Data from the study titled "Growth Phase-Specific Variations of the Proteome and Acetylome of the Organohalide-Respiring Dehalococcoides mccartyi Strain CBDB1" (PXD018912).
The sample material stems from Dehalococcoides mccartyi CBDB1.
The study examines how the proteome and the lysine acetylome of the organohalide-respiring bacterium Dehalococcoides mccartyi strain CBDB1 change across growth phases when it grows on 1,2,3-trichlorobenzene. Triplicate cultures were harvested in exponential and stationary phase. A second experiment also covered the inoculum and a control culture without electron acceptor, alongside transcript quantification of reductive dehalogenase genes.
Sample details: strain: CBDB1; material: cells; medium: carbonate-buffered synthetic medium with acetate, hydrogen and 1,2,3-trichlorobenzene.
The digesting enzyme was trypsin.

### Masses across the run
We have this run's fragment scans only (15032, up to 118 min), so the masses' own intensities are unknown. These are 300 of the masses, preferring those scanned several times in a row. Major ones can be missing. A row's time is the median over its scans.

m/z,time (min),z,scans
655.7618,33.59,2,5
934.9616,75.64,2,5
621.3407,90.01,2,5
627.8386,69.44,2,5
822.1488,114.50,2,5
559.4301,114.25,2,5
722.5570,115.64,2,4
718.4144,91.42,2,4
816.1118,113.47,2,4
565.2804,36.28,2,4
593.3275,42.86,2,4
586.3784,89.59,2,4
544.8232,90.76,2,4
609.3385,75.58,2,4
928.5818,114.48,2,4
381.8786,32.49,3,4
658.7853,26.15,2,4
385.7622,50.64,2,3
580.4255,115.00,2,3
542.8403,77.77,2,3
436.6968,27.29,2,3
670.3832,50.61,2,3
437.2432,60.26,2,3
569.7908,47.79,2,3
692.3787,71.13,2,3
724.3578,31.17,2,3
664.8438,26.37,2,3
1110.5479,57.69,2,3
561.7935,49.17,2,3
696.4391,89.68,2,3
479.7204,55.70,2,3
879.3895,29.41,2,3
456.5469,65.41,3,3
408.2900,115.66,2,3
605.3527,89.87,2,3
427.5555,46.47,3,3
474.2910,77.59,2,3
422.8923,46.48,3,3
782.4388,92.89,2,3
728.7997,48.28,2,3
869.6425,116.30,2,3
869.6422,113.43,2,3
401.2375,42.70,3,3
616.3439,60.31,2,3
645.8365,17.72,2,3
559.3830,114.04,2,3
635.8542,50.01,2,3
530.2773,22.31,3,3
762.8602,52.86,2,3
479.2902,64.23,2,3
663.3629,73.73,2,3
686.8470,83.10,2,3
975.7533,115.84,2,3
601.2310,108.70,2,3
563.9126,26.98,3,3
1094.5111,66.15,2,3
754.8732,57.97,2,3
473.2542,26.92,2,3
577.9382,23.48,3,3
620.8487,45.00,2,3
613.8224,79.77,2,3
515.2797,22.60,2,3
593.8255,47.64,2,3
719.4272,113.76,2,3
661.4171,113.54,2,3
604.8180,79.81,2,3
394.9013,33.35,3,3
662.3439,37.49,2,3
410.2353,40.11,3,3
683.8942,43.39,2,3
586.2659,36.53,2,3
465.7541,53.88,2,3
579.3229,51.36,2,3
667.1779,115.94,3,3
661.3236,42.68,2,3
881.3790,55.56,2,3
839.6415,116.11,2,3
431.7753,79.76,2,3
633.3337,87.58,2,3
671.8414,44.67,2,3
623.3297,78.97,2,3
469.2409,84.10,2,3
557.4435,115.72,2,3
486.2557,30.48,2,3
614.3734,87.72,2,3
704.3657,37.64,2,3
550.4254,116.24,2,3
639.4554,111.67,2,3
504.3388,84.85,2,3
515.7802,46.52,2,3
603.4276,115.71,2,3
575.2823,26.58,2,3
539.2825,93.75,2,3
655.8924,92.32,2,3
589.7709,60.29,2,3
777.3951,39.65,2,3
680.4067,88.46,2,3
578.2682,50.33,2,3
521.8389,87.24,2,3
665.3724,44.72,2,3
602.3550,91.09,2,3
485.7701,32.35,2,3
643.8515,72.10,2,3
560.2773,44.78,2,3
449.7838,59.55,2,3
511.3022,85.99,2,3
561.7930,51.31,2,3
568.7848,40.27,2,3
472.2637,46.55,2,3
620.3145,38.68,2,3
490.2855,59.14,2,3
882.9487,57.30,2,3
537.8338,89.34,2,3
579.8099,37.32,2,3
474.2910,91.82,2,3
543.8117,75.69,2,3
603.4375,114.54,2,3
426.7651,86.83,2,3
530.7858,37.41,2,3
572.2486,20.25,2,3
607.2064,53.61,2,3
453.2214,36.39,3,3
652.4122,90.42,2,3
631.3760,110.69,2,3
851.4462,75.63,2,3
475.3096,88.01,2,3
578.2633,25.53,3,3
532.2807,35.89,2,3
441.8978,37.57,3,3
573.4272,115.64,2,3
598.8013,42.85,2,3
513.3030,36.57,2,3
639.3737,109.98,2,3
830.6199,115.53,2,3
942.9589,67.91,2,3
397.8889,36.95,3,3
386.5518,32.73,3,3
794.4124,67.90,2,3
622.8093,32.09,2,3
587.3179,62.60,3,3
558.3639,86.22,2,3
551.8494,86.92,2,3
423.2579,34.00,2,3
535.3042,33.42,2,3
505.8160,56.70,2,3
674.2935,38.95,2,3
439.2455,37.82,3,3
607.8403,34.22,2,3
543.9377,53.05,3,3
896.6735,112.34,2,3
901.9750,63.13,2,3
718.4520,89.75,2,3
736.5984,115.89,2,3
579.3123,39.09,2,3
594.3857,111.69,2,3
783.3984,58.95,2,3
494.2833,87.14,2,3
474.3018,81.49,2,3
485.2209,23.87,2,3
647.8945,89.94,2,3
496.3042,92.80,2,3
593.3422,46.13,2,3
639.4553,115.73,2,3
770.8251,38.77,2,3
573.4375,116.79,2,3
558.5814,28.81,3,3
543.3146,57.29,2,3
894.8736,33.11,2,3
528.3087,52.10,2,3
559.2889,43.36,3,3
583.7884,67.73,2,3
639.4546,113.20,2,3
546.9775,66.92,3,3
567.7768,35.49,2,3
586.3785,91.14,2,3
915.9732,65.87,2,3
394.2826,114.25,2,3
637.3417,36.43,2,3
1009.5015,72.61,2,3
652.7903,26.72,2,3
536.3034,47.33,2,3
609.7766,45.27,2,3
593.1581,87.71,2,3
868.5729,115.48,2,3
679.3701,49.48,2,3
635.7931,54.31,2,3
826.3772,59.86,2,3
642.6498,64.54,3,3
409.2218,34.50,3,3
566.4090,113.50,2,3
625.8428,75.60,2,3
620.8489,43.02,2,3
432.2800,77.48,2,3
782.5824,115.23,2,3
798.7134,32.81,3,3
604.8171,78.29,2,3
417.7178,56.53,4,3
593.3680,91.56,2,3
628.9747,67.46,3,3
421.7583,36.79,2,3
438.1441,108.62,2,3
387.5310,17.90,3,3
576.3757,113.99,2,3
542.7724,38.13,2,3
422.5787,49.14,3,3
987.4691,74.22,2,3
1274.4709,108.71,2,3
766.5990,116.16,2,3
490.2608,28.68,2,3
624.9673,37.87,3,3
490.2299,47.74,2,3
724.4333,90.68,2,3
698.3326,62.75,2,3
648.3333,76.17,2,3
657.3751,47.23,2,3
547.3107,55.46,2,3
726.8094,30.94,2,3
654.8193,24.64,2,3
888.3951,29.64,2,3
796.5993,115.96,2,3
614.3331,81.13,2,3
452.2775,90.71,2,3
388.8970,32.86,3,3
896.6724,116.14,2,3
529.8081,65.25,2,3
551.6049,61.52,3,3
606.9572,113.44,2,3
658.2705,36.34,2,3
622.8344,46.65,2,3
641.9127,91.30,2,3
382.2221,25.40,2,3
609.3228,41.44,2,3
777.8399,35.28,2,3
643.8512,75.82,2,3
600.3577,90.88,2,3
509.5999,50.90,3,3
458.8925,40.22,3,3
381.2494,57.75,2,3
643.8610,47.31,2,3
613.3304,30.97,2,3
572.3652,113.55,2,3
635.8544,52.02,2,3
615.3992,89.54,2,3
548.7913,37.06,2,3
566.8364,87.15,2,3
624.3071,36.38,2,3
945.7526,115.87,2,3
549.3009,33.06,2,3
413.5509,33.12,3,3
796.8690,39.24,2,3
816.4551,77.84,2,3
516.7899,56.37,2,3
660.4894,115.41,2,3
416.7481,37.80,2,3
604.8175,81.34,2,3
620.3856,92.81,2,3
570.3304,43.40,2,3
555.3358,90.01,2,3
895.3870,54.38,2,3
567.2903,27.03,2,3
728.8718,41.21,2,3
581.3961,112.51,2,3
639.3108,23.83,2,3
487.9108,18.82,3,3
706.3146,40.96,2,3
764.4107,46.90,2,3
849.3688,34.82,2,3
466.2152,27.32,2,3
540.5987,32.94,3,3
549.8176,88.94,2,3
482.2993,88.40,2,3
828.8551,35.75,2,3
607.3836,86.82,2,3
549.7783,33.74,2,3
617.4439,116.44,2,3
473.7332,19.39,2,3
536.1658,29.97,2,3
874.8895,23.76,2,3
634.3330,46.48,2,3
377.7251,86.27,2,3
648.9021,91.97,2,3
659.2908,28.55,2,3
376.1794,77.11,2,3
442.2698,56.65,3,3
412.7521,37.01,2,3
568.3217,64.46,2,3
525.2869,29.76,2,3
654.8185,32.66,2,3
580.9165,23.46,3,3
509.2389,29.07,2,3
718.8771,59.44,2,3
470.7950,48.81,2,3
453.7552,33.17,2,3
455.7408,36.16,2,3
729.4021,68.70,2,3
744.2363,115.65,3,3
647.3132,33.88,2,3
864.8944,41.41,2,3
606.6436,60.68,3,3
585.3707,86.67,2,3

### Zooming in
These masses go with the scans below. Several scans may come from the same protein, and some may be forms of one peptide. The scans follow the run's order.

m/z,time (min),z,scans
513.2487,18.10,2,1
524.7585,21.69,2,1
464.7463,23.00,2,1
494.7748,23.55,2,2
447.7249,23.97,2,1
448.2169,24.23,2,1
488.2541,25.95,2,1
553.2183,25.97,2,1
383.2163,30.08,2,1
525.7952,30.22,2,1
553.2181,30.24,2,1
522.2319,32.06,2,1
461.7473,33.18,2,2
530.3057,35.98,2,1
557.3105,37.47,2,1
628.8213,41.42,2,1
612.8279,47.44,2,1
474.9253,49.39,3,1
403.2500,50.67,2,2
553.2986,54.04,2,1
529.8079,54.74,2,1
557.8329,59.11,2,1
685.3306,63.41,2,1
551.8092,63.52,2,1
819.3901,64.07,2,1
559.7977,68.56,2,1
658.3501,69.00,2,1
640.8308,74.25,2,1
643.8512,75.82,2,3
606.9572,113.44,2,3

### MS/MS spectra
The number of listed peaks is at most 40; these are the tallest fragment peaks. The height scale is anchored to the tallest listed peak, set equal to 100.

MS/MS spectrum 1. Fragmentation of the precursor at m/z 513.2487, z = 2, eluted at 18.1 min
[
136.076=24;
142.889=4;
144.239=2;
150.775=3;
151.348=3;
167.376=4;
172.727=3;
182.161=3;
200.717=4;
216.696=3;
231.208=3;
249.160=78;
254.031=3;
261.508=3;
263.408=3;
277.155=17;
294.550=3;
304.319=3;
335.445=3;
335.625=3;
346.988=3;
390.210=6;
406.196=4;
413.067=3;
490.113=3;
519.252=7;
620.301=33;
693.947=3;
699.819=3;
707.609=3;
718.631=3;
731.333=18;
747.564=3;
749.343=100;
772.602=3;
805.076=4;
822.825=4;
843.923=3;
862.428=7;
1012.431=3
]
Assigned peaks:
* 390.210 = y3 +TNR
* 519.252 = y4 +E
* 620.301 = y5 +T
* 749.343 = y6 +E
* 862.428 = y7 +I
* 277.155 = b2 +YI
* 406.196 = b3 +E
* 731.333 = y6-18
* 249.160 = a2
* 136.076 = Y immonium
What it could be: {"YIETETNR": "99%"}

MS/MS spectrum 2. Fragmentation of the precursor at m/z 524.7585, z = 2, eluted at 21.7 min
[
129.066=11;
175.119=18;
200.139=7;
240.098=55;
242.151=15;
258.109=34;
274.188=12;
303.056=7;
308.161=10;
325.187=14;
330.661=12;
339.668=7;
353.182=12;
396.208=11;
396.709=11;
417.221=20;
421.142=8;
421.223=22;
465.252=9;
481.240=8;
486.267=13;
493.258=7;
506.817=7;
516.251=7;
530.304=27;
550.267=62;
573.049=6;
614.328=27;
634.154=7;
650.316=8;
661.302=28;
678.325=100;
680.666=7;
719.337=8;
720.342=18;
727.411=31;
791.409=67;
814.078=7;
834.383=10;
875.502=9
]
Assigned peaks:
* 175.119 = y1 +R
* 274.188 = y2 +V
* 421.223 = y3 +M[Oxidation]
* 550.267 = y4 +E
* 678.325 = y5 +Q
* 339.668 = y5^2
* 791.409 = y6 +I
* 396.208 = y6^2
* 258.109 = b2 +EQ
* 486.267 = y4-64
* 614.328 = y5-64
* 661.302 = y5-17
* 330.661 = y5-18^2
* 727.411 = y6-64
* 240.098 = b2-18
* 353.182 = b3-18
* 481.240 = b4-18
* 242.151 = QI internal
* 396.709 = y6^2+i
What it could be: {"EQIQEM[Oxidation]VR": "99%"}

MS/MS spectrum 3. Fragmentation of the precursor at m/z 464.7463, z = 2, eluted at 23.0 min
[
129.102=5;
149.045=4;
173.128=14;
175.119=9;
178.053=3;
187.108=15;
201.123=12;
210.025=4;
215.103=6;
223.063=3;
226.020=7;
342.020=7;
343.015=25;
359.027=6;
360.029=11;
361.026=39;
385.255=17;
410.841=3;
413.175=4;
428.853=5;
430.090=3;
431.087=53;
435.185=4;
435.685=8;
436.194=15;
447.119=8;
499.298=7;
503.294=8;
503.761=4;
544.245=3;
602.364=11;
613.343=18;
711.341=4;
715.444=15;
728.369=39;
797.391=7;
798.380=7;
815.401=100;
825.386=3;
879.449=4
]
Assigned peaks:
* 175.119 = y1 +R
* 385.255 = y3 +PI
* 499.298 = y4 +N
* 613.343 = y5 +N
* 728.369 = y6 +D
* 815.401 = y7 +S
* 201.123 = b2 +IS
* 711.341 = y6-17
* 797.391 = y7-18
* 798.380 = y7-17
* 173.128 = a2
What it could be: {"ISDNNPIR": "99%"}

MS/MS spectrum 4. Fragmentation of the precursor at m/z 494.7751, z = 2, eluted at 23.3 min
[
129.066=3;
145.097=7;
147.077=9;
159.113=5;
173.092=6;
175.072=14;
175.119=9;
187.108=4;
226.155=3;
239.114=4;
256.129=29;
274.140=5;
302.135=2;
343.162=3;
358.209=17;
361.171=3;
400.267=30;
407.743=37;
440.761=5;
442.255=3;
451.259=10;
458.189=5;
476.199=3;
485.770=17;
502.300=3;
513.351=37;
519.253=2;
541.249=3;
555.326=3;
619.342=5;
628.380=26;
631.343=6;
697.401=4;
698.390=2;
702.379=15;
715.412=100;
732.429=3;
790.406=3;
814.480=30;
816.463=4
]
Assigned peaks:
* 619.342 = y6
* 732.429 = y7 +L
* 715.412 = y7-17
* 358.209 = y7-17^2
* 239.114 = b2-18
* 485.770 = prec-18^2
What it could be: {"QQLGSLSQK": "35%"}

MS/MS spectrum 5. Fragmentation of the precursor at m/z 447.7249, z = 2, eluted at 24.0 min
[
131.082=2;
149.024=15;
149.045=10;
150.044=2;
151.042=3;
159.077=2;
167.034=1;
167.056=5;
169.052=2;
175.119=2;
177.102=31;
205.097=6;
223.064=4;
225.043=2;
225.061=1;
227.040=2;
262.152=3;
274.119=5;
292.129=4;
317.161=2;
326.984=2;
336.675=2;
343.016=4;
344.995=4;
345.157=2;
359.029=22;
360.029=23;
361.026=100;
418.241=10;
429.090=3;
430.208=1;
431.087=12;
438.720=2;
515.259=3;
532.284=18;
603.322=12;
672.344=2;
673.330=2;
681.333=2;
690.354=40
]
Assigned peaks:
* 175.119 = y1 +R
* 262.152 = y2 +S
* 418.241 = y4 +GV
* 532.284 = y5 +N
* 603.322 = y6 +A
* 690.354 = y7 +S
* 205.097 = b2 +GF
* 292.129 = b3 +S
* 515.259 = y5-17
* 672.344 = y7-18
* 673.330 = y7-17
* 336.675 = y7-18^2
* 274.119 = b3-18
* 345.157 = b4-18
* 177.102 = a2
* 438.720 = prec-18^2
What it could be: {"GFSANGVSR": "99%"}

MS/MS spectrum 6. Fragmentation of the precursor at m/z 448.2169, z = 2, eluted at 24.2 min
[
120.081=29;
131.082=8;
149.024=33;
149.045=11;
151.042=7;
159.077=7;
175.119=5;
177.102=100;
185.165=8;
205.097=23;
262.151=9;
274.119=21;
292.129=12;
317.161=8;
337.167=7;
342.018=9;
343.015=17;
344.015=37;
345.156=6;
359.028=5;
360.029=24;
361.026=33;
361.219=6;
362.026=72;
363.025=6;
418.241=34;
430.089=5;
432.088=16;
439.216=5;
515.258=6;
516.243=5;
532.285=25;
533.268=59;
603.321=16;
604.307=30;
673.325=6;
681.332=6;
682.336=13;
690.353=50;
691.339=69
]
Against scan 5, this peptide measures about 0.98 Da heavier. The peaks in common include scan 5's b2, b3, y1, y2 and y4. Shifted by that mass: that scan's y5 to 533.268, y6 to 604.307, y7 to 691.339.
Assigned peaks:
* 175.119 = y1 +R
* 262.151 = y2 +S
* 361.219 = y3 +V
* 418.241 = y4 +G
* 533.268 = y5 +N[Deamidated]
* 604.307 = y6 +A
* 691.339 = y7 +S
* 205.097 = b2 +GF
* 292.129 = b3 +S
* 515.258 = y5-18
* 516.243 = y5-17
* 673.325 = y7-18
* 337.167 = y7-18^2
* 274.119 = b3-18
* 345.156 = b4-18
* 177.102 = a2
* 439.216 = prec-18^2
* 131.082 = SA-28 internal
* 159.077 = SA internal
* 120.081 = F immonium
What it could be: {"GFSAN[Deamidated]GVSR": "99%"}

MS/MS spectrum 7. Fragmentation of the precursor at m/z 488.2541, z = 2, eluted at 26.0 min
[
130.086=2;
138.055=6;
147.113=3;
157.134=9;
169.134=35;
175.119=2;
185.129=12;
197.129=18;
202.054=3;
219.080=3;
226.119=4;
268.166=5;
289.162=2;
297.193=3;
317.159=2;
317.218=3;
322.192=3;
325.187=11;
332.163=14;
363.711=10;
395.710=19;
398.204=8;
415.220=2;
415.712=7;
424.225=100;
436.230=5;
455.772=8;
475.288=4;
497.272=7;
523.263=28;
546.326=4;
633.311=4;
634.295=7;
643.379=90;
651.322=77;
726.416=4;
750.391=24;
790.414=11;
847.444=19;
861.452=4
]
Assigned peaks:
* 175.119 = y1 +R
* 289.162 = y2 +N
* 436.230 = y3 +F
* 523.263 = y4 +S
* 651.322 = y5 +Q
* 750.391 = y6 +V
* 847.444 = y7 +P
* 424.225 = y7^2
* 226.119 = b3 +GAP
* 325.187 = b4 +V
* 633.311 = y5-18
* 634.295 = y5-17
* 317.159 = y5-18^2
* 415.220 = y7-18^2
* 415.712 = y7-17^2
* 297.193 = a4
* 169.134 = PV-28 internal
* 197.129 = PV internal
* 268.166 = APV internal
What it could be: {"GAPVQSFNR": "99%"}
Likely co-fragmented peptide: LAM[Oxidation]PASAAVK, charge 2, m/z 487.77; its peaks: y1 147.113, b2 185.129, y3 317.218, b3 332.163, y5 475.288, y6 546.326, y7 643.379, y8 790.414, y9 861.452

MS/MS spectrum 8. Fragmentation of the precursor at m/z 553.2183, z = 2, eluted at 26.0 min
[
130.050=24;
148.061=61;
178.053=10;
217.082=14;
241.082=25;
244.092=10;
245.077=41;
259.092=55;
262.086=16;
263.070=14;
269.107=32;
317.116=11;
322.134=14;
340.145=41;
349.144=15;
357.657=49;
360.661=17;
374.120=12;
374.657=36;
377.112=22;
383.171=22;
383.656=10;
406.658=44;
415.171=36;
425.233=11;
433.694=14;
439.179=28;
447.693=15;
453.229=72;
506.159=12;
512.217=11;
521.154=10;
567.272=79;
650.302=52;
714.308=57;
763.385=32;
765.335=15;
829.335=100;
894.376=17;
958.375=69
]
Assigned peaks:
* 148.061 = y1 +E
* 269.107 = b2 +HM
* 340.145 = b3 +A
* 453.229 = b4 +I
* 567.272 = b5 +N
* 714.308 = b6 +M[Oxidation]
* 357.657 = b6^2
* 829.335 = b7 +D
* 415.171 = b7^2
* 958.375 = b8 +E
* 130.050 = y1-18
* 259.092 = y2-18
* 374.120 = y3-18
* 521.154 = y4-18
* 322.134 = b3-18
* 349.144 = b6-17^2
* 765.335 = b7-64
* 406.658 = b7-17^2
* 894.376 = b8-64
* 425.233 = a4
* 217.082 = DE-28 internal
* 245.077 = DE internal
* 262.086 = NM[Oxidation] internal
* 263.070 = M[Oxidation]D internal
* 377.112 = NM[Oxidation]D internal
* 506.159 = NM[Oxidation]DE internal
What it could be: {"HMAINM[Oxidation]DEE": "99%"}

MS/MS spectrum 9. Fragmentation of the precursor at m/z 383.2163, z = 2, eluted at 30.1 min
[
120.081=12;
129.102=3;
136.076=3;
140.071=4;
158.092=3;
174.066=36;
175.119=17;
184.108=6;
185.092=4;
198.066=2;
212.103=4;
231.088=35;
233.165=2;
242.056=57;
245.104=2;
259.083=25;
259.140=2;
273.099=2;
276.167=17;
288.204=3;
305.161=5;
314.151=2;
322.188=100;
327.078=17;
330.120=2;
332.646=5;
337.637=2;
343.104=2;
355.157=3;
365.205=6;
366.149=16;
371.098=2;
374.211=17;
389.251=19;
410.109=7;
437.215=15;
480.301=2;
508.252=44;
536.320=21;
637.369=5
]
Assigned peaks:
* 175.119 = y1 +R
* 288.204 = y2 +I
* 389.251 = y3 +T
* 536.320 = y4 +F
* 158.092 = y1-17
* 212.103 = b3-18
* 374.211 = prec-18^2
* 120.081 = F immonium
What it could be: {"AASFTIR": "75%"}

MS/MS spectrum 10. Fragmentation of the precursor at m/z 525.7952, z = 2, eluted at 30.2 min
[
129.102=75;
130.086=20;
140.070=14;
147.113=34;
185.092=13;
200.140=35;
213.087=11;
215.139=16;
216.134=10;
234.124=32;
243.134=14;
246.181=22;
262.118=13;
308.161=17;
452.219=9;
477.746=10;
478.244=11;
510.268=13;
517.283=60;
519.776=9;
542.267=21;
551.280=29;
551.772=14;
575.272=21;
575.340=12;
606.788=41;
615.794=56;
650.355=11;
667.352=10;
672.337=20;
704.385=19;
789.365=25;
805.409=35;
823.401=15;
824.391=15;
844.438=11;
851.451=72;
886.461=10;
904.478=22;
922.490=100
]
Assigned peaks:
* 147.113 = y1 +K
* 246.181 = y2 +V
* 575.340 = y5 +ETV
* 704.385 = y6 +E
* 851.451 = y7 +F
* 922.490 = y8 +A
* 200.140 = b2 +KA
* 805.409 = b7
* 904.478 = b8 +V
* 129.102 = y1-18
* 130.086 = y1-17
* 215.139 = y4-17^2
* 886.461 = b8-18
* 517.283 = prec-17^2
What it could be: {"KAFEETVVK": "99%"}

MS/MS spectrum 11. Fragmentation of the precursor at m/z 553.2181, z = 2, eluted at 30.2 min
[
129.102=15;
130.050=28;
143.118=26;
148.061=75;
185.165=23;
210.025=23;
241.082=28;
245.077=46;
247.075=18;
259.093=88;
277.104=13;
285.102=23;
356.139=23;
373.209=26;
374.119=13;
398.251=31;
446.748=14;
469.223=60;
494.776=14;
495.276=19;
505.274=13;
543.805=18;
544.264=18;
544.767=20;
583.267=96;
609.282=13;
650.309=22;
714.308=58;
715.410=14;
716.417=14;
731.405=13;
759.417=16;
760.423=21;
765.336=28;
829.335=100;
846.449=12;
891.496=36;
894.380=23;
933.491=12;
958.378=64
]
Same precursor as scan 8, but 4 min later. A modification may sit on another residue here, which would move the fragments between the two sites. The peaks in common include scan 8's b6, b7, b8 and y1.
Assigned peaks:
* 148.061 = y1 +E
* 277.104 = y2 +E
* 285.102 = b2 +HM[Oxidation]
* 356.139 = b3 +A
* 469.223 = b4 +I
* 583.267 = b5 +N
* 714.308 = b6 +M
* 829.335 = b7 +D
* 958.378 = b8 +E
* 130.050 = y1-18
* 259.093 = y2-18
* 374.119 = y3-18
* 650.309 = b6-64
* 765.336 = b7-64
* 894.380 = b8-64
* 245.077 = DE internal
* 247.075 = MD internal
What it could be: {"HM[Oxidation]AINMDEE": "99%"}

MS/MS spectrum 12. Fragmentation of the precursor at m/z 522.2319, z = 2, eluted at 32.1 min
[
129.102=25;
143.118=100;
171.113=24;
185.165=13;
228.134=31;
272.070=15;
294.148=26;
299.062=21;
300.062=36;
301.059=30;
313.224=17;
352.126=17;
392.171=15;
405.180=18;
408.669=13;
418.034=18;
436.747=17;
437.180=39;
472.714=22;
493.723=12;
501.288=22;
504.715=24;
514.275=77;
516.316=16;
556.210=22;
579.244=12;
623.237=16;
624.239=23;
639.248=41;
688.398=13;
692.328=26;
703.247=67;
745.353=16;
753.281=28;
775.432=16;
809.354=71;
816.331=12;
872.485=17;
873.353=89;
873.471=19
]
Assigned peaks:
* 294.148 = y2 +M[Oxidation]K
* 703.247 = y5 +MM[Dioxidation]D
* 352.126 = y5^2
* 816.331 = y6 +L
* 408.669 = y6^2
* 873.353 = y7 +G
* 437.180 = y7^2
* 493.723 = y8^2 +L
* 171.113 = b2 +GL
* 228.134 = b3 +G
* 129.102 = y1-18
* 639.248 = y5-64
* 809.354 = y7-64
* 405.180 = y7-64^2
* 143.118 = a2
What it could be: {"GLGLMM[Dioxidation]DM[Oxidation]K": "50%", "GLGLM[Dioxidation]MDM[Oxidation]K": "35%"}
Positional isomers that this scan does not fully resolve.

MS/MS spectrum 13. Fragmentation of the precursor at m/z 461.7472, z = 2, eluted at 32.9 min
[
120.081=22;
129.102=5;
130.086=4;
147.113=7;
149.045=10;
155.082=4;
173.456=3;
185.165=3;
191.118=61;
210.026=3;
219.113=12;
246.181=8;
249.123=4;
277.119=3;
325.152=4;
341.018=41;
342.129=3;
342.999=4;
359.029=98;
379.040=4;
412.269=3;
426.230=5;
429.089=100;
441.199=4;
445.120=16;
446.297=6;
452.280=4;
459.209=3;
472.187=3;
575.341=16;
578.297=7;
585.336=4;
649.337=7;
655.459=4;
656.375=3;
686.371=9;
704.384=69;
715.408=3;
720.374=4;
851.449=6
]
Against scan 10, the neutral mass is about 128.10 Da lighter. Shared peaks include that scan's y1, y2, y5, y6 and y7.
Assigned peaks:
* 147.113 = y1 +K
* 246.181 = y2 +V
* 446.297 = y4 +TV
* 575.341 = y5 +E
* 704.384 = y6 +E
* 851.449 = y7 +F
* 426.230 = y7^2
* 219.113 = b2 +AF
* 129.102 = y1-18
* 130.086 = y1-17
* 686.371 = y6-18
* 191.118 = a2
* 459.209 = EETV internal
* 120.081 = F immonium
What it could be: {"AFEETVVK": "99%"}

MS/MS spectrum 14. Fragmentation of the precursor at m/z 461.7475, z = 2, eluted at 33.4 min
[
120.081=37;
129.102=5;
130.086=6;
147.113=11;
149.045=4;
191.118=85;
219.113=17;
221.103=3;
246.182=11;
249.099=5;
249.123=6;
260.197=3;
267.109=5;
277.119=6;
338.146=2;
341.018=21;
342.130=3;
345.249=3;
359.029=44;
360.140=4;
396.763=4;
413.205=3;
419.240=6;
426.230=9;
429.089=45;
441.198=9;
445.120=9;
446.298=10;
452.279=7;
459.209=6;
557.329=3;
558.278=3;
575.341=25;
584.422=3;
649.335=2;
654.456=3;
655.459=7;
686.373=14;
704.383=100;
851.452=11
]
The same precursor as scan 13. Shared peaks include that scan's b2, y1, y2, y4, y5, y6, y7 and y7^2.
Assigned peaks:
* 147.113 = y1 +K
* 246.182 = y2 +V
* 345.249 = y3 +V
* 446.298 = y4 +T
* 575.341 = y5 +E
* 704.383 = y6 +E
* 851.452 = y7 +F
* 426.230 = y7^2
* 219.113 = b2 +AF
* 129.102 = y1-18
* 130.086 = y1-17
* 557.329 = y5-18
* 686.373 = y6-18
* 191.118 = a2
* 249.123 = FE-28 internal
* 277.119 = FE internal
* 342.130 = EET-18 internal
* 360.140 = EET internal
* 459.209 = EETV internal
* 120.081 = F immonium
What it could be: {"AFEETVVK": "99%"}

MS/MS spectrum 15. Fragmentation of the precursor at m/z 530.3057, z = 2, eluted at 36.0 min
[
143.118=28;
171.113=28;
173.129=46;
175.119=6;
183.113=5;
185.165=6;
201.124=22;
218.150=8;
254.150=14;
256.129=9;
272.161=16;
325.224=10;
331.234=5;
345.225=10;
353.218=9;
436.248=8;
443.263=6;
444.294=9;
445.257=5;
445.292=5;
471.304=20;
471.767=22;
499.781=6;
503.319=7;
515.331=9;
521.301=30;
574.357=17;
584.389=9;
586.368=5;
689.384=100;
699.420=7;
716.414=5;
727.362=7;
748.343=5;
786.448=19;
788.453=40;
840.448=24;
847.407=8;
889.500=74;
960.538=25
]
Assigned peaks:
* 218.150 = y2 +AK
* 331.234 = y3 +I
* 503.319 = y5 +TA
* 574.357 = y6 +A
* 689.384 = y7 +D
* 788.453 = y8 +V
* 889.500 = y9 +T
* 445.257 = y9^2
* 960.538 = y10 +A
* 171.113 = b2 +VA
* 272.161 = b3 +T
* 201.124 = y2-17
* 436.248 = y9-18^2
* 471.767 = y10-18^2
* 254.150 = b3-18
* 353.218 = b4-18
* 143.118 = a2
* 521.301 = prec-18^2
What it could be: {"VATVDATAIAK": "99%"}
Likely co-fragmented peptide: AANKEEVEEAAVVAR, charge 3, m/z 529.28; its peaks: y1 175.119, y3 345.225, y4 444.294, y5 515.331, y6 586.368

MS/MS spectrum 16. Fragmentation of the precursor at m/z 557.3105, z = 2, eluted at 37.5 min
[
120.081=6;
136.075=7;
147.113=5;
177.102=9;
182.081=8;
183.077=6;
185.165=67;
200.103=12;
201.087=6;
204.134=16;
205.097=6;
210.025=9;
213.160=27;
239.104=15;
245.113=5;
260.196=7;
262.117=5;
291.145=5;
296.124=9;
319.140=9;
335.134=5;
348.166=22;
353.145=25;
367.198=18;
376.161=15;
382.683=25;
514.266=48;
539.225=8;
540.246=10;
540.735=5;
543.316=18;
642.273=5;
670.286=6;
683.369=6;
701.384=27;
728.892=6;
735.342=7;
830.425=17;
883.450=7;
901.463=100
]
Assigned peaks:
* 147.113 = y1 +K
* 260.196 = y2 +L
* 543.316 = y5 +PAD
* 701.384 = y7 +GT
* 830.425 = y8 +E
* 901.463 = y9 +A
* 213.160 = b2 +VI
* 683.369 = y7-18
* 883.450 = y9-18
* 185.165 = a2
* 183.077 = AE-18 internal
* 201.087 = AE internal
What it could be: {"VIAEGTPADLK": "95%"}

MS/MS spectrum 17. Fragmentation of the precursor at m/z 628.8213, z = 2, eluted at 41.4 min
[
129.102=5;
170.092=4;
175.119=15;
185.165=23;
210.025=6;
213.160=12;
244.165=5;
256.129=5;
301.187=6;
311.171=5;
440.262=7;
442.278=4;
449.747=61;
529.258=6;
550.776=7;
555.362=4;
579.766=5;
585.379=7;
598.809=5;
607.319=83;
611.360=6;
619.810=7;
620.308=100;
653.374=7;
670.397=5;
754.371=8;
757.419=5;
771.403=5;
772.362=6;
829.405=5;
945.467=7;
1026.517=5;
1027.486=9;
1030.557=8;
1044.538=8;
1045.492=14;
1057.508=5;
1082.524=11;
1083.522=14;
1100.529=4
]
Assigned peaks:
* 175.119 = y1 +R
* 670.397 = y5
* 449.747 = y7^2 +NN
* 550.776 = y9^2 +SD
* 1082.524 = b9
* 653.374 = y5-17
* 1083.522 = y9-17
* 129.102 = a1
* 619.810 = prec-18^2
* 620.308 = prec-17^2
What it could be: {"[Carbamyl]-ISDNNPIRER": "35%"}

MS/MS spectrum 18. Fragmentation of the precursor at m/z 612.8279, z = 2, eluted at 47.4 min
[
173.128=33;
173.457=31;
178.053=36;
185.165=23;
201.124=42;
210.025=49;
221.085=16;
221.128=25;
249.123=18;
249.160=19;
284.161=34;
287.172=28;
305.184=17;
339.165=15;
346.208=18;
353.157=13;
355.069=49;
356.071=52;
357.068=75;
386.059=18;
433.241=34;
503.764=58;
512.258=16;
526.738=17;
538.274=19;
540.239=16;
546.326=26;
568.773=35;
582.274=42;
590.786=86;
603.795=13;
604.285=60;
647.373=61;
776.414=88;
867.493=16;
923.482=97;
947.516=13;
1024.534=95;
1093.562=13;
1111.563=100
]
Assigned peaks:
* 346.208 = y3 +AQK
* 433.241 = y4 +S
* 546.326 = y5 +L
* 647.373 = y6 +T
* 776.414 = y7 +E
* 923.482 = y8 +F
* 1024.534 = y9 +T
* 1111.563 = y10 +S
* 201.124 = b2 +IS
* 503.764 = y9-18^2
* 1093.562 = y10-18
* 284.161 = b3-18
* 173.128 = a2
* 221.128 = TF-28 internal
* 249.123 = TF internal
What it could be: {"ISTFETLSAQK": "99%"}

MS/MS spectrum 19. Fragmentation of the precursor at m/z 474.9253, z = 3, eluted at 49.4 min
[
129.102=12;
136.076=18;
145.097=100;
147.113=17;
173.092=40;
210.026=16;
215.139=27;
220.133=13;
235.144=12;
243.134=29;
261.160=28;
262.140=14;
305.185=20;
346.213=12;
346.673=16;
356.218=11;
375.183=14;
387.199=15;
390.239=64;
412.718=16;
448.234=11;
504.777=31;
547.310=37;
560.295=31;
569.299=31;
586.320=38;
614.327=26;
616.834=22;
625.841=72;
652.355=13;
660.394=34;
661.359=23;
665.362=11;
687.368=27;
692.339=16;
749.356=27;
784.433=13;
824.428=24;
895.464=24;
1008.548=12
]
Assigned peaks:
* 147.113 = y1 +K
* 262.140 = y2 +D
* 586.320 = y5 +PNL
* 687.368 = y6 +T
* 824.428 = y7 +H
* 412.718 = y7^2
* 895.464 = y8 +A
* 448.234 = y8^2
* 1008.548 = y9 +L
* 504.777 = y9^2
* 569.299 = y10^2 +E
* 625.841 = y11^2 +L
* 661.359 = y12^2 +A
* 173.092 = b2 +TA
* 129.102 = y1-18
* 560.295 = y10-18^2
* 616.834 = y11-18^2
* 652.355 = y12-18^2
* 145.097 = a2
* 215.139 = LE-28 internal
* 243.134 = LE internal
* 356.218 = LEL internal
What it could be: {"TALELAHTPNLDK": "99%"}

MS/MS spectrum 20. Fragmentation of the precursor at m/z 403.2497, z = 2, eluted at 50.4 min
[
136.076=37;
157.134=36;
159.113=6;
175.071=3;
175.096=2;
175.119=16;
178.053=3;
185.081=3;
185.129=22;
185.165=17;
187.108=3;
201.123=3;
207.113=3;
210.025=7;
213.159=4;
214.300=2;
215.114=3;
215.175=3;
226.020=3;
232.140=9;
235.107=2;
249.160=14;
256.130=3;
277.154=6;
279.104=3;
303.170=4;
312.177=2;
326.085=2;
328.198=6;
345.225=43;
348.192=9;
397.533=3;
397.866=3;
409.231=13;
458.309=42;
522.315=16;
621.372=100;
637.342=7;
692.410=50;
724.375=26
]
Assigned peaks:
* 175.119 = y1 +R
* 232.140 = y2 +G
* 345.225 = y3 +I
* 458.309 = y4 +L
* 621.372 = y5 +Y
* 692.410 = y6 +A
* 185.129 = b2 +LA
* 348.192 = b3 +Y
* 215.114 = y2-17
* 328.198 = y3-17
* 157.134 = a2
* 207.113 = AY-28 internal
* 235.107 = AY internal
* 249.160 = YL-28 internal
* 277.154 = YL internal
* 136.076 = Y immonium
What it could be: {"LAYLIGR": "99%"}

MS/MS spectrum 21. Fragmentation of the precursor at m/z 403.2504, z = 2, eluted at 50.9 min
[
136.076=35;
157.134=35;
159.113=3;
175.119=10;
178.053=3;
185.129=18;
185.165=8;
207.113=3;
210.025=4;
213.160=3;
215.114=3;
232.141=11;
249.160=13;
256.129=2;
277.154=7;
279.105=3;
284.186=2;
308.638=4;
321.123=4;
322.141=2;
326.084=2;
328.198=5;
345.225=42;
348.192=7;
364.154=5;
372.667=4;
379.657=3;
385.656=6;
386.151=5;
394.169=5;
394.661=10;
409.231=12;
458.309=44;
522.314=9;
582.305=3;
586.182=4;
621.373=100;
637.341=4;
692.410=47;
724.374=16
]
The same precursor as scan 20. Shared peaks include that scan's b2, b3, y1, y2, y3, y4, y5 and y6.
Assigned peaks:
* 175.119 = y1 +R
* 232.141 = y2 +G
* 345.225 = y3 +I
* 458.309 = y4 +L
* 621.373 = y5 +Y
* 692.410 = y6 +A
* 185.129 = b2 +LA
* 348.192 = b3 +Y
* 215.114 = y2-17
* 328.198 = y3-17
* 157.134 = a2
* 249.160 = YL-28 internal
* 277.154 = YL internal
* 136.076 = Y immonium
What it could be: {"LAYLIGR": "99%"}

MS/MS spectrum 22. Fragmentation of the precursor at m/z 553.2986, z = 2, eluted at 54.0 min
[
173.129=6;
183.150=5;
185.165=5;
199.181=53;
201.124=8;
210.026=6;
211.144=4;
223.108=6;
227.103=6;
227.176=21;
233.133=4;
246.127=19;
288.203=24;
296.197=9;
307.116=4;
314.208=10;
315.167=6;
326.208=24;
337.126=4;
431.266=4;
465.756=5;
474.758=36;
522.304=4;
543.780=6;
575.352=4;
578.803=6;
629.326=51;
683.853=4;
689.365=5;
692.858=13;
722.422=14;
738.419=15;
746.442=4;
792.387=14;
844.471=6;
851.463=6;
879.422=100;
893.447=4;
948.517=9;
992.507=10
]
Assigned peaks:
* 288.203 = y2 +IR
* 629.326 = y5 +PED
* 315.167 = y5^2
* 792.387 = y6 +Y
* 879.422 = y7 +S
* 992.507 = y8 +L
* 227.176 = b2 +LL
* 314.208 = b3 +S
* 296.197 = b3-18
* 199.181 = a2
* 173.129 = LS-28 internal
* 201.124 = LS internal
* 227.103 = PE internal
What it could be: {"LLSYPEDIR": "99%"}

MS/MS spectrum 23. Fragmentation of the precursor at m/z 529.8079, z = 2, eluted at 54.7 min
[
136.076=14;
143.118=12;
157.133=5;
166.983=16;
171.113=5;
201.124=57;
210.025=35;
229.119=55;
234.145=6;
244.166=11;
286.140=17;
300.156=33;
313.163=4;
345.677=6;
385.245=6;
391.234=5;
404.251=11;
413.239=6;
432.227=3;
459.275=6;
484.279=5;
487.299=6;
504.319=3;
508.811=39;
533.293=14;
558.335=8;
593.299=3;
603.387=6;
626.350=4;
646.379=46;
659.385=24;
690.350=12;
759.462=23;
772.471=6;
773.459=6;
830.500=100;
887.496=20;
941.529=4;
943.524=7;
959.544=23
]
Assigned peaks:
* 234.145 = y2 +SK
* 404.251 = y4 +GI
* 533.293 = y5 +E
* 646.379 = y6 +L
* 759.462 = y7 +I
* 830.500 = y8 +A
* 959.544 = y9 +E
* 229.119 = b2 +VE
* 300.156 = b3 +A
* 413.239 = b4 +I
* 941.529 = y9-18
* 201.124 = a2
* 385.245 = a4
What it could be: {"VEAILEGISK": "99%"}
Likely co-fragmented peptide: AVDITAAAGLR, charge 2, m/z 529.30; its peaks: b2 171.113, b3 286.140, y5 487.299, y6 558.335, y7 659.385, y8 772.471, y9 887.496

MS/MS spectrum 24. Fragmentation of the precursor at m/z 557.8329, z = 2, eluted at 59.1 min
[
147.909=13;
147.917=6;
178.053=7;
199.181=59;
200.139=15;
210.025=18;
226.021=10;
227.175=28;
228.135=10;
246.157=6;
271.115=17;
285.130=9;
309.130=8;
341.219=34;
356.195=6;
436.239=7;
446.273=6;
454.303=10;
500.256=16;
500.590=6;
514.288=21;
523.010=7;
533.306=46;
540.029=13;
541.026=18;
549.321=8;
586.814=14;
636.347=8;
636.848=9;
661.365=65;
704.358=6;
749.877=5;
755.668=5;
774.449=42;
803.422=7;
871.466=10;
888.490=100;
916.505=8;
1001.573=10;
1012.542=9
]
Assigned peaks:
* 246.157 = y2 +AR
* 446.273 = y4 +SL
* 533.306 = y5 +S
* 661.365 = y6 +Q
* 774.449 = y7 +L
* 888.490 = y8 +N
* 1001.573 = y9 +L
* 227.175 = b2 +LL
* 341.219 = b3 +N
* 454.303 = b4 +L
* 871.466 = y8-17
* 436.239 = y8-17^2
* 199.181 = a2
* 549.321 = prec-17^2
* 200.139 = LN-28 internal
* 228.135 = LN internal
* 356.195 = NLQ internal
What it could be: {"LLNLQSSLAR": "99%"}

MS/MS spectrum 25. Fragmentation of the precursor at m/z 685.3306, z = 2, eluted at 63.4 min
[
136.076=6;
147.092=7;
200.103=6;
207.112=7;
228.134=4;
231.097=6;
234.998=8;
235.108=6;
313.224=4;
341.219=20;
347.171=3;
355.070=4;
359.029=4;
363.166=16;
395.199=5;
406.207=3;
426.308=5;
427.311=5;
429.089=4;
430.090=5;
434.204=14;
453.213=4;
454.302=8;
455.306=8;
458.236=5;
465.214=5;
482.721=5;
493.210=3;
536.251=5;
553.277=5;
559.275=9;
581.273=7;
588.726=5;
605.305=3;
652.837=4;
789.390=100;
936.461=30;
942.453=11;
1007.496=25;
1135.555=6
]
Assigned peaks:
* 458.236 = y4
* 605.305 = y5 +F
* 789.390 = y7 +PS
* 395.199 = y7^2
* 936.461 = y8 +F
* 1007.496 = y9 +A
* 1135.555 = y10 +Q
* 235.108 = b2 +YA
* 363.166 = b3 +Q
* 434.204 = b4 +A
* 581.273 = b5 +F
* 559.275 = y10-18^2
* 207.112 = a2
* 406.207 = a4
* 553.277 = a5
* 200.103 = AQ internal
* 347.171 = QAF internal
* 136.076 = Y immonium
What it could be: {"YAQAFPSFGPER": "99%"}

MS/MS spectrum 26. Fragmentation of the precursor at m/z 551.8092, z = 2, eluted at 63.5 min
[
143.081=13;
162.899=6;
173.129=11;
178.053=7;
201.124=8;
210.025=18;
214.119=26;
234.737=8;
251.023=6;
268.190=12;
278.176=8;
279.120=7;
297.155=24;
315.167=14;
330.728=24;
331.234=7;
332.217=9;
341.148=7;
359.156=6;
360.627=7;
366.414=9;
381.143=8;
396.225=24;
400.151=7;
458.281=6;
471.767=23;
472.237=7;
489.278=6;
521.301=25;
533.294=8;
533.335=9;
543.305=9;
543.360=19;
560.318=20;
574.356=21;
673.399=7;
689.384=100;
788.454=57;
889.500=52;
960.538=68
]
Compared with scan 15, this peptide measures about 43.01 Da heavier. The peaks in common include scan 15's y3, y6, y7, y8, y9 and y10. Moved by the same mass: that scan's b2 to 214.119, b3 to 315.167.
Assigned peaks:
* 331.234 = y3 +IAK
* 574.356 = y6 +ATA
* 689.384 = y7 +D
* 788.454 = y8 +V
* 889.500 = y9 +T
* 960.538 = y10 +A
* 143.081 = b1 +[Carbamyl]-V
* 214.119 = b2 +A
* 315.167 = b3 +T
* 201.124 = y2-17
* 471.767 = y10-18^2
* 297.155 = b3-18
* 396.225 = b4-18
* 359.156 = DATA internal
What it could be: {"[Carbamyl]-VATVDATAIAK": "85%"}

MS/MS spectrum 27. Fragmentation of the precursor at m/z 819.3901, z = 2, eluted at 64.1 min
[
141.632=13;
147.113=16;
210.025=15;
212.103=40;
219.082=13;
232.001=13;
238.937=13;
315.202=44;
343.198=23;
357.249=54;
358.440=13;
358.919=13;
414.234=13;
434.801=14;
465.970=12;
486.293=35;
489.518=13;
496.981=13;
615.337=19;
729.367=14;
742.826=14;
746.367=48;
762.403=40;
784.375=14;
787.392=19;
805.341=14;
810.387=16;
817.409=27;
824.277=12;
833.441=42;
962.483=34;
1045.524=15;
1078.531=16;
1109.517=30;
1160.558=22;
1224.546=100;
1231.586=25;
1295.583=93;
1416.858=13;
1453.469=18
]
Assigned peaks:
* 147.113 = y1 +K
* 357.249 = y3 +PL
* 486.293 = y4 +E
* 615.337 = y5 +E
* 762.403 = y6 +F
* 833.441 = y7 +A
* 962.483 = y8 +E
* 1109.517 = y9 +M[Oxidation]
* 1224.546 = y10 +D
* 1295.583 = y11 +A
* 343.198 = b4
* 414.234 = b5 +A
* 805.341 = b8 +DM[Oxidation]E
* 1045.524 = y9-64
* 1231.586 = y11-64
* 212.103 = b3-18
* 315.202 = a4
* 787.392 = prec-64^2
* 810.387 = prec-18^2
What it could be: {"ATGLADM[Oxidation]EAFEEPLK": "99%"}

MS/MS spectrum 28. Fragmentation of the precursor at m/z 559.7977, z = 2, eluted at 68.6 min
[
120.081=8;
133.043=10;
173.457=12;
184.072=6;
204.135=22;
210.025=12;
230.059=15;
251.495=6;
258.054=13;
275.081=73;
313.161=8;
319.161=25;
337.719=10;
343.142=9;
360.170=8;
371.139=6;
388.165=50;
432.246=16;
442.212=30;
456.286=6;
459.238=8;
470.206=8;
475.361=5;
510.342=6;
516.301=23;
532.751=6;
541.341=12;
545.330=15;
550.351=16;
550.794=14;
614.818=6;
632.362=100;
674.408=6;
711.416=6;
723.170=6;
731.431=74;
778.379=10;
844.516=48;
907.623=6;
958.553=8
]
Assigned peaks:
* 204.135 = y2 +GK
* 319.161 = y3 +D
* 432.246 = y4 +I
* 545.330 = y5 +I
* 632.362 = y6 +S
* 731.431 = y7 +V
* 844.516 = y8 +L
* 958.553 = y9 +N
* 275.081 = b2 +C[Carbamidomethyl]N
* 388.165 = b3 +L
* 258.054 = b2-17
* 371.139 = b3-17
* 470.206 = b4-17
* 133.043 = a1
* 360.170 = a3
* 550.794 = prec-18^2
What it could be: {"C[Carbamidomethyl]NLVSIIDGK": "90%", "C[Carbamidomethyl]NLVSLIDGK": "5%"}
These differ only by I and L, which have the same mass.

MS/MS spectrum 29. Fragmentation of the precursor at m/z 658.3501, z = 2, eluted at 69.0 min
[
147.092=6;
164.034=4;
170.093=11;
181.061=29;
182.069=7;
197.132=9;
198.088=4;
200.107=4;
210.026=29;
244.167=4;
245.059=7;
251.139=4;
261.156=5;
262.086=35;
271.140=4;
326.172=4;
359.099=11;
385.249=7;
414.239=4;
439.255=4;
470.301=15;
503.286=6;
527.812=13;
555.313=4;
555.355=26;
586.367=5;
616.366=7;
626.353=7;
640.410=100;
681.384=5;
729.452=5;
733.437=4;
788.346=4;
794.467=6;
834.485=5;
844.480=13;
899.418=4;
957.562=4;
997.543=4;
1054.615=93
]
Assigned peaks:
* 261.156 = y2 +NK
* 503.286 = y4 +EI
* 616.366 = y5 +I
* 729.452 = y6 +I
* 844.480 = y7 +D
* 957.562 = y8 +L
* 1054.615 = y9 +P
* 527.812 = y9^2
* 262.086 = b2 +NM[Oxidation]
* 198.088 = b2-64
* 245.059 = b2-17
* 626.353 = prec-64^2
* 326.172 = PLD internal
* 439.255 = PLDI internal
* 681.384 = PLDIIE internal
What it could be: {"NM[Oxidation]PLDIIEINK": "99%"}

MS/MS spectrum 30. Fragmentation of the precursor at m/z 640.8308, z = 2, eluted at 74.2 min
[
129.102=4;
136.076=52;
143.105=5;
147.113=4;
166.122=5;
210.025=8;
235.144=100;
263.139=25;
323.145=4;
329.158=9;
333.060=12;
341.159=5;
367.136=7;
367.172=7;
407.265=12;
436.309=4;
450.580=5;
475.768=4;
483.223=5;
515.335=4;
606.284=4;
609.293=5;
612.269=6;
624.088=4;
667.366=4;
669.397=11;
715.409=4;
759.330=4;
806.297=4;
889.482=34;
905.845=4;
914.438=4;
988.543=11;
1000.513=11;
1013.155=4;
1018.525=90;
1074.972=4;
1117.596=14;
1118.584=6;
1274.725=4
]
Assigned peaks:
* 147.113 = y1 +K
* 407.265 = y3 +FI
* 669.397 = y5 +YV
* 889.482 = y7 +GY
* 1018.525 = y8 +E
* 1117.596 = y9 +V
* 263.139 = b2 +YV
* 612.269 = b5 +EGY
* 129.102 = y1-18
* 1000.513 = y8-18
* 235.144 = a2
* 483.223 = GYYV internal
* 136.076 = Y immonium
What it could be: {"YVEGYYVFIK": "99%"}

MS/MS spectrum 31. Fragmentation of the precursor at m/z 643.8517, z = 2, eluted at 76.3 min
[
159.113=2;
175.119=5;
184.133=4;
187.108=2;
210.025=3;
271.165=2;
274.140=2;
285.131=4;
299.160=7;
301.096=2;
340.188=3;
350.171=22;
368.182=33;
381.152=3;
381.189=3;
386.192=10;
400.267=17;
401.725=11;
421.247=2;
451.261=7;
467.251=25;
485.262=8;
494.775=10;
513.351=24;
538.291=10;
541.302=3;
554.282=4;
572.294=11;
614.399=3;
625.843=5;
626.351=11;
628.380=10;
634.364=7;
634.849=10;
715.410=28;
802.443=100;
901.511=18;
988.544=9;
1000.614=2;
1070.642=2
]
Assigned peaks: no ion series assigned
What it could be: unknown

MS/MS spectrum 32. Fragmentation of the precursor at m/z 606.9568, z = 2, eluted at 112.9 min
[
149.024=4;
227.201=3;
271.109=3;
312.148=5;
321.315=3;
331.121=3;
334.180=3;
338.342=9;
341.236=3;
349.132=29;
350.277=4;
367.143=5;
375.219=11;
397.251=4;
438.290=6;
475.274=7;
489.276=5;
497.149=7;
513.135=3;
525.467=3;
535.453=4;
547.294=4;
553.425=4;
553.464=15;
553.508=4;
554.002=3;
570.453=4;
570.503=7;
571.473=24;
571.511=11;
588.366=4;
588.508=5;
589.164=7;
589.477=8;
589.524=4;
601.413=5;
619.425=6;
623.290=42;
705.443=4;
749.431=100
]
Assigned peaks: no ion series assigned
What it could be: no reliable match

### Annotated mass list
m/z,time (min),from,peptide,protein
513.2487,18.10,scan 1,YIETETNR,cbdbA524
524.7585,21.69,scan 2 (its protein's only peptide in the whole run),EQIQEM[Oxidation]VR,ruvC (rests on one peptide)
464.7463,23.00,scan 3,ISDNNPIR,porG
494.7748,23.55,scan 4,QQLGSLSQK (only a guess),"cbdbA524, if the peptide is right"
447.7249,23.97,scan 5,GFSANGVSR,Bisphosphoglycerate-independent phosphoglycerate mutase (A0A916NZX6)
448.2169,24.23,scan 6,GFSAN[Deamidated]GVSR,Bisphosphoglycerate-independent phosphoglycerate mutase (A0A916NZX6)
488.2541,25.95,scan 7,GAPVQSFNR,porG
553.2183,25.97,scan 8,HMAINM[Oxidation]DEE,rpsF
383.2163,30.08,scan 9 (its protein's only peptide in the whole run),AASFTIR (uncertain),"DUF2178 domain-containing protein (A0AB38Z8X2), if the peptide is right (rests on one peptide)"
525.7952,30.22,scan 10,KAFEETVVK,porG
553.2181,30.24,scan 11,HM[Oxidation]AINMDEE,rpsF
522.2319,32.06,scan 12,GLGLMM[Dioxidation]DM[Oxidation]K (site uncertain),Bisphosphoglycerate-independent phosphoglycerate mutase (A0A916NZX6)
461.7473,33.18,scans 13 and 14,AFEETVVK,porG
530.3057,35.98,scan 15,VATVDATAIAK,porG
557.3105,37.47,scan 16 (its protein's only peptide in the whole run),VIAEGTPADLK,cbdbA789 (rests on one peptide)
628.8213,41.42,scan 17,[Carbamyl]-ISDNNPIRER (only a guess),"porG, if the peptide is right"
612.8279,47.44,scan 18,ISTFETLSAQK,cbdbA524
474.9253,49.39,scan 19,TALELAHTPNLDK,Bisphosphoglycerate-independent phosphoglycerate mutase (A0A916NZX6)
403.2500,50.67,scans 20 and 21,LAYLIGR,rpsF
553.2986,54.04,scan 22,LLSYPEDIR,Bisphosphoglycerate-independent phosphoglycerate mutase (A0A916NZX6)
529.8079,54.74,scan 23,VEAILEGISK,rpsF
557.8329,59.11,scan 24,LLNLQSSLAR,cbdbA524
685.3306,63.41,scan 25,YAQAFPSFGPER,porG
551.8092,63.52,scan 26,[Carbamyl]-VATVDATAIAK,porG
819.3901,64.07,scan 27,ATGLADM[Oxidation]EAFEEPLK,porG
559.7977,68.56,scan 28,C[Carbamidomethyl]NLVSIIDGK,Bisphosphoglycerate-independent phosphoglycerate mutase (A0A916NZX6)
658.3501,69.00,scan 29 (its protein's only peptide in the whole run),NM[Oxidation]PLDIIEINK,cbdbA230 (rests on one peptide)
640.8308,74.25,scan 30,YVEGYYVFIK,rpsF
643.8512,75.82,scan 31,unassigned,-
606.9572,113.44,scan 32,unassigned,-

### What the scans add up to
- Scans 1, 18 and 24: 3 peptides of Nuclease SbcCD subunit C (cbdbA524, A0A916KM09). These scans cover residues 282-292, 392-401 and 483-490 of its 859 residues. Scan 4 may belong here too.
- Scans 3, 7, 10, 13, 14, 15, 25, 26 and 27: 7 peptides of Pyruvic-ferredoxin oxidoreductase, gammasubunit (porG, A0A916NUS5). These scans cover residues 34-45, 47-63, 118-128, 147-161 and 177-185 of its 190 residues. Scan 17 may belong here too.
- Scans 5, 6, 12, 19, 22 and 28: 5 peptides of Bisphosphoglycerate-independent phosphoglycerate mutase (cbdbA1734, A0A916NZX6). These scans cover residues 23-35, 96-105, 249-257, 323-331 and 360-368 of its 393 residues.
- Scans 8, 11, 20, 21, 23 and 30: 4 peptides of Small ribosomal subunit protein bS6 (rpsF, Q3ZY12). These scans cover residues 32-41, 61-77 and 101-109 of its 109 residues.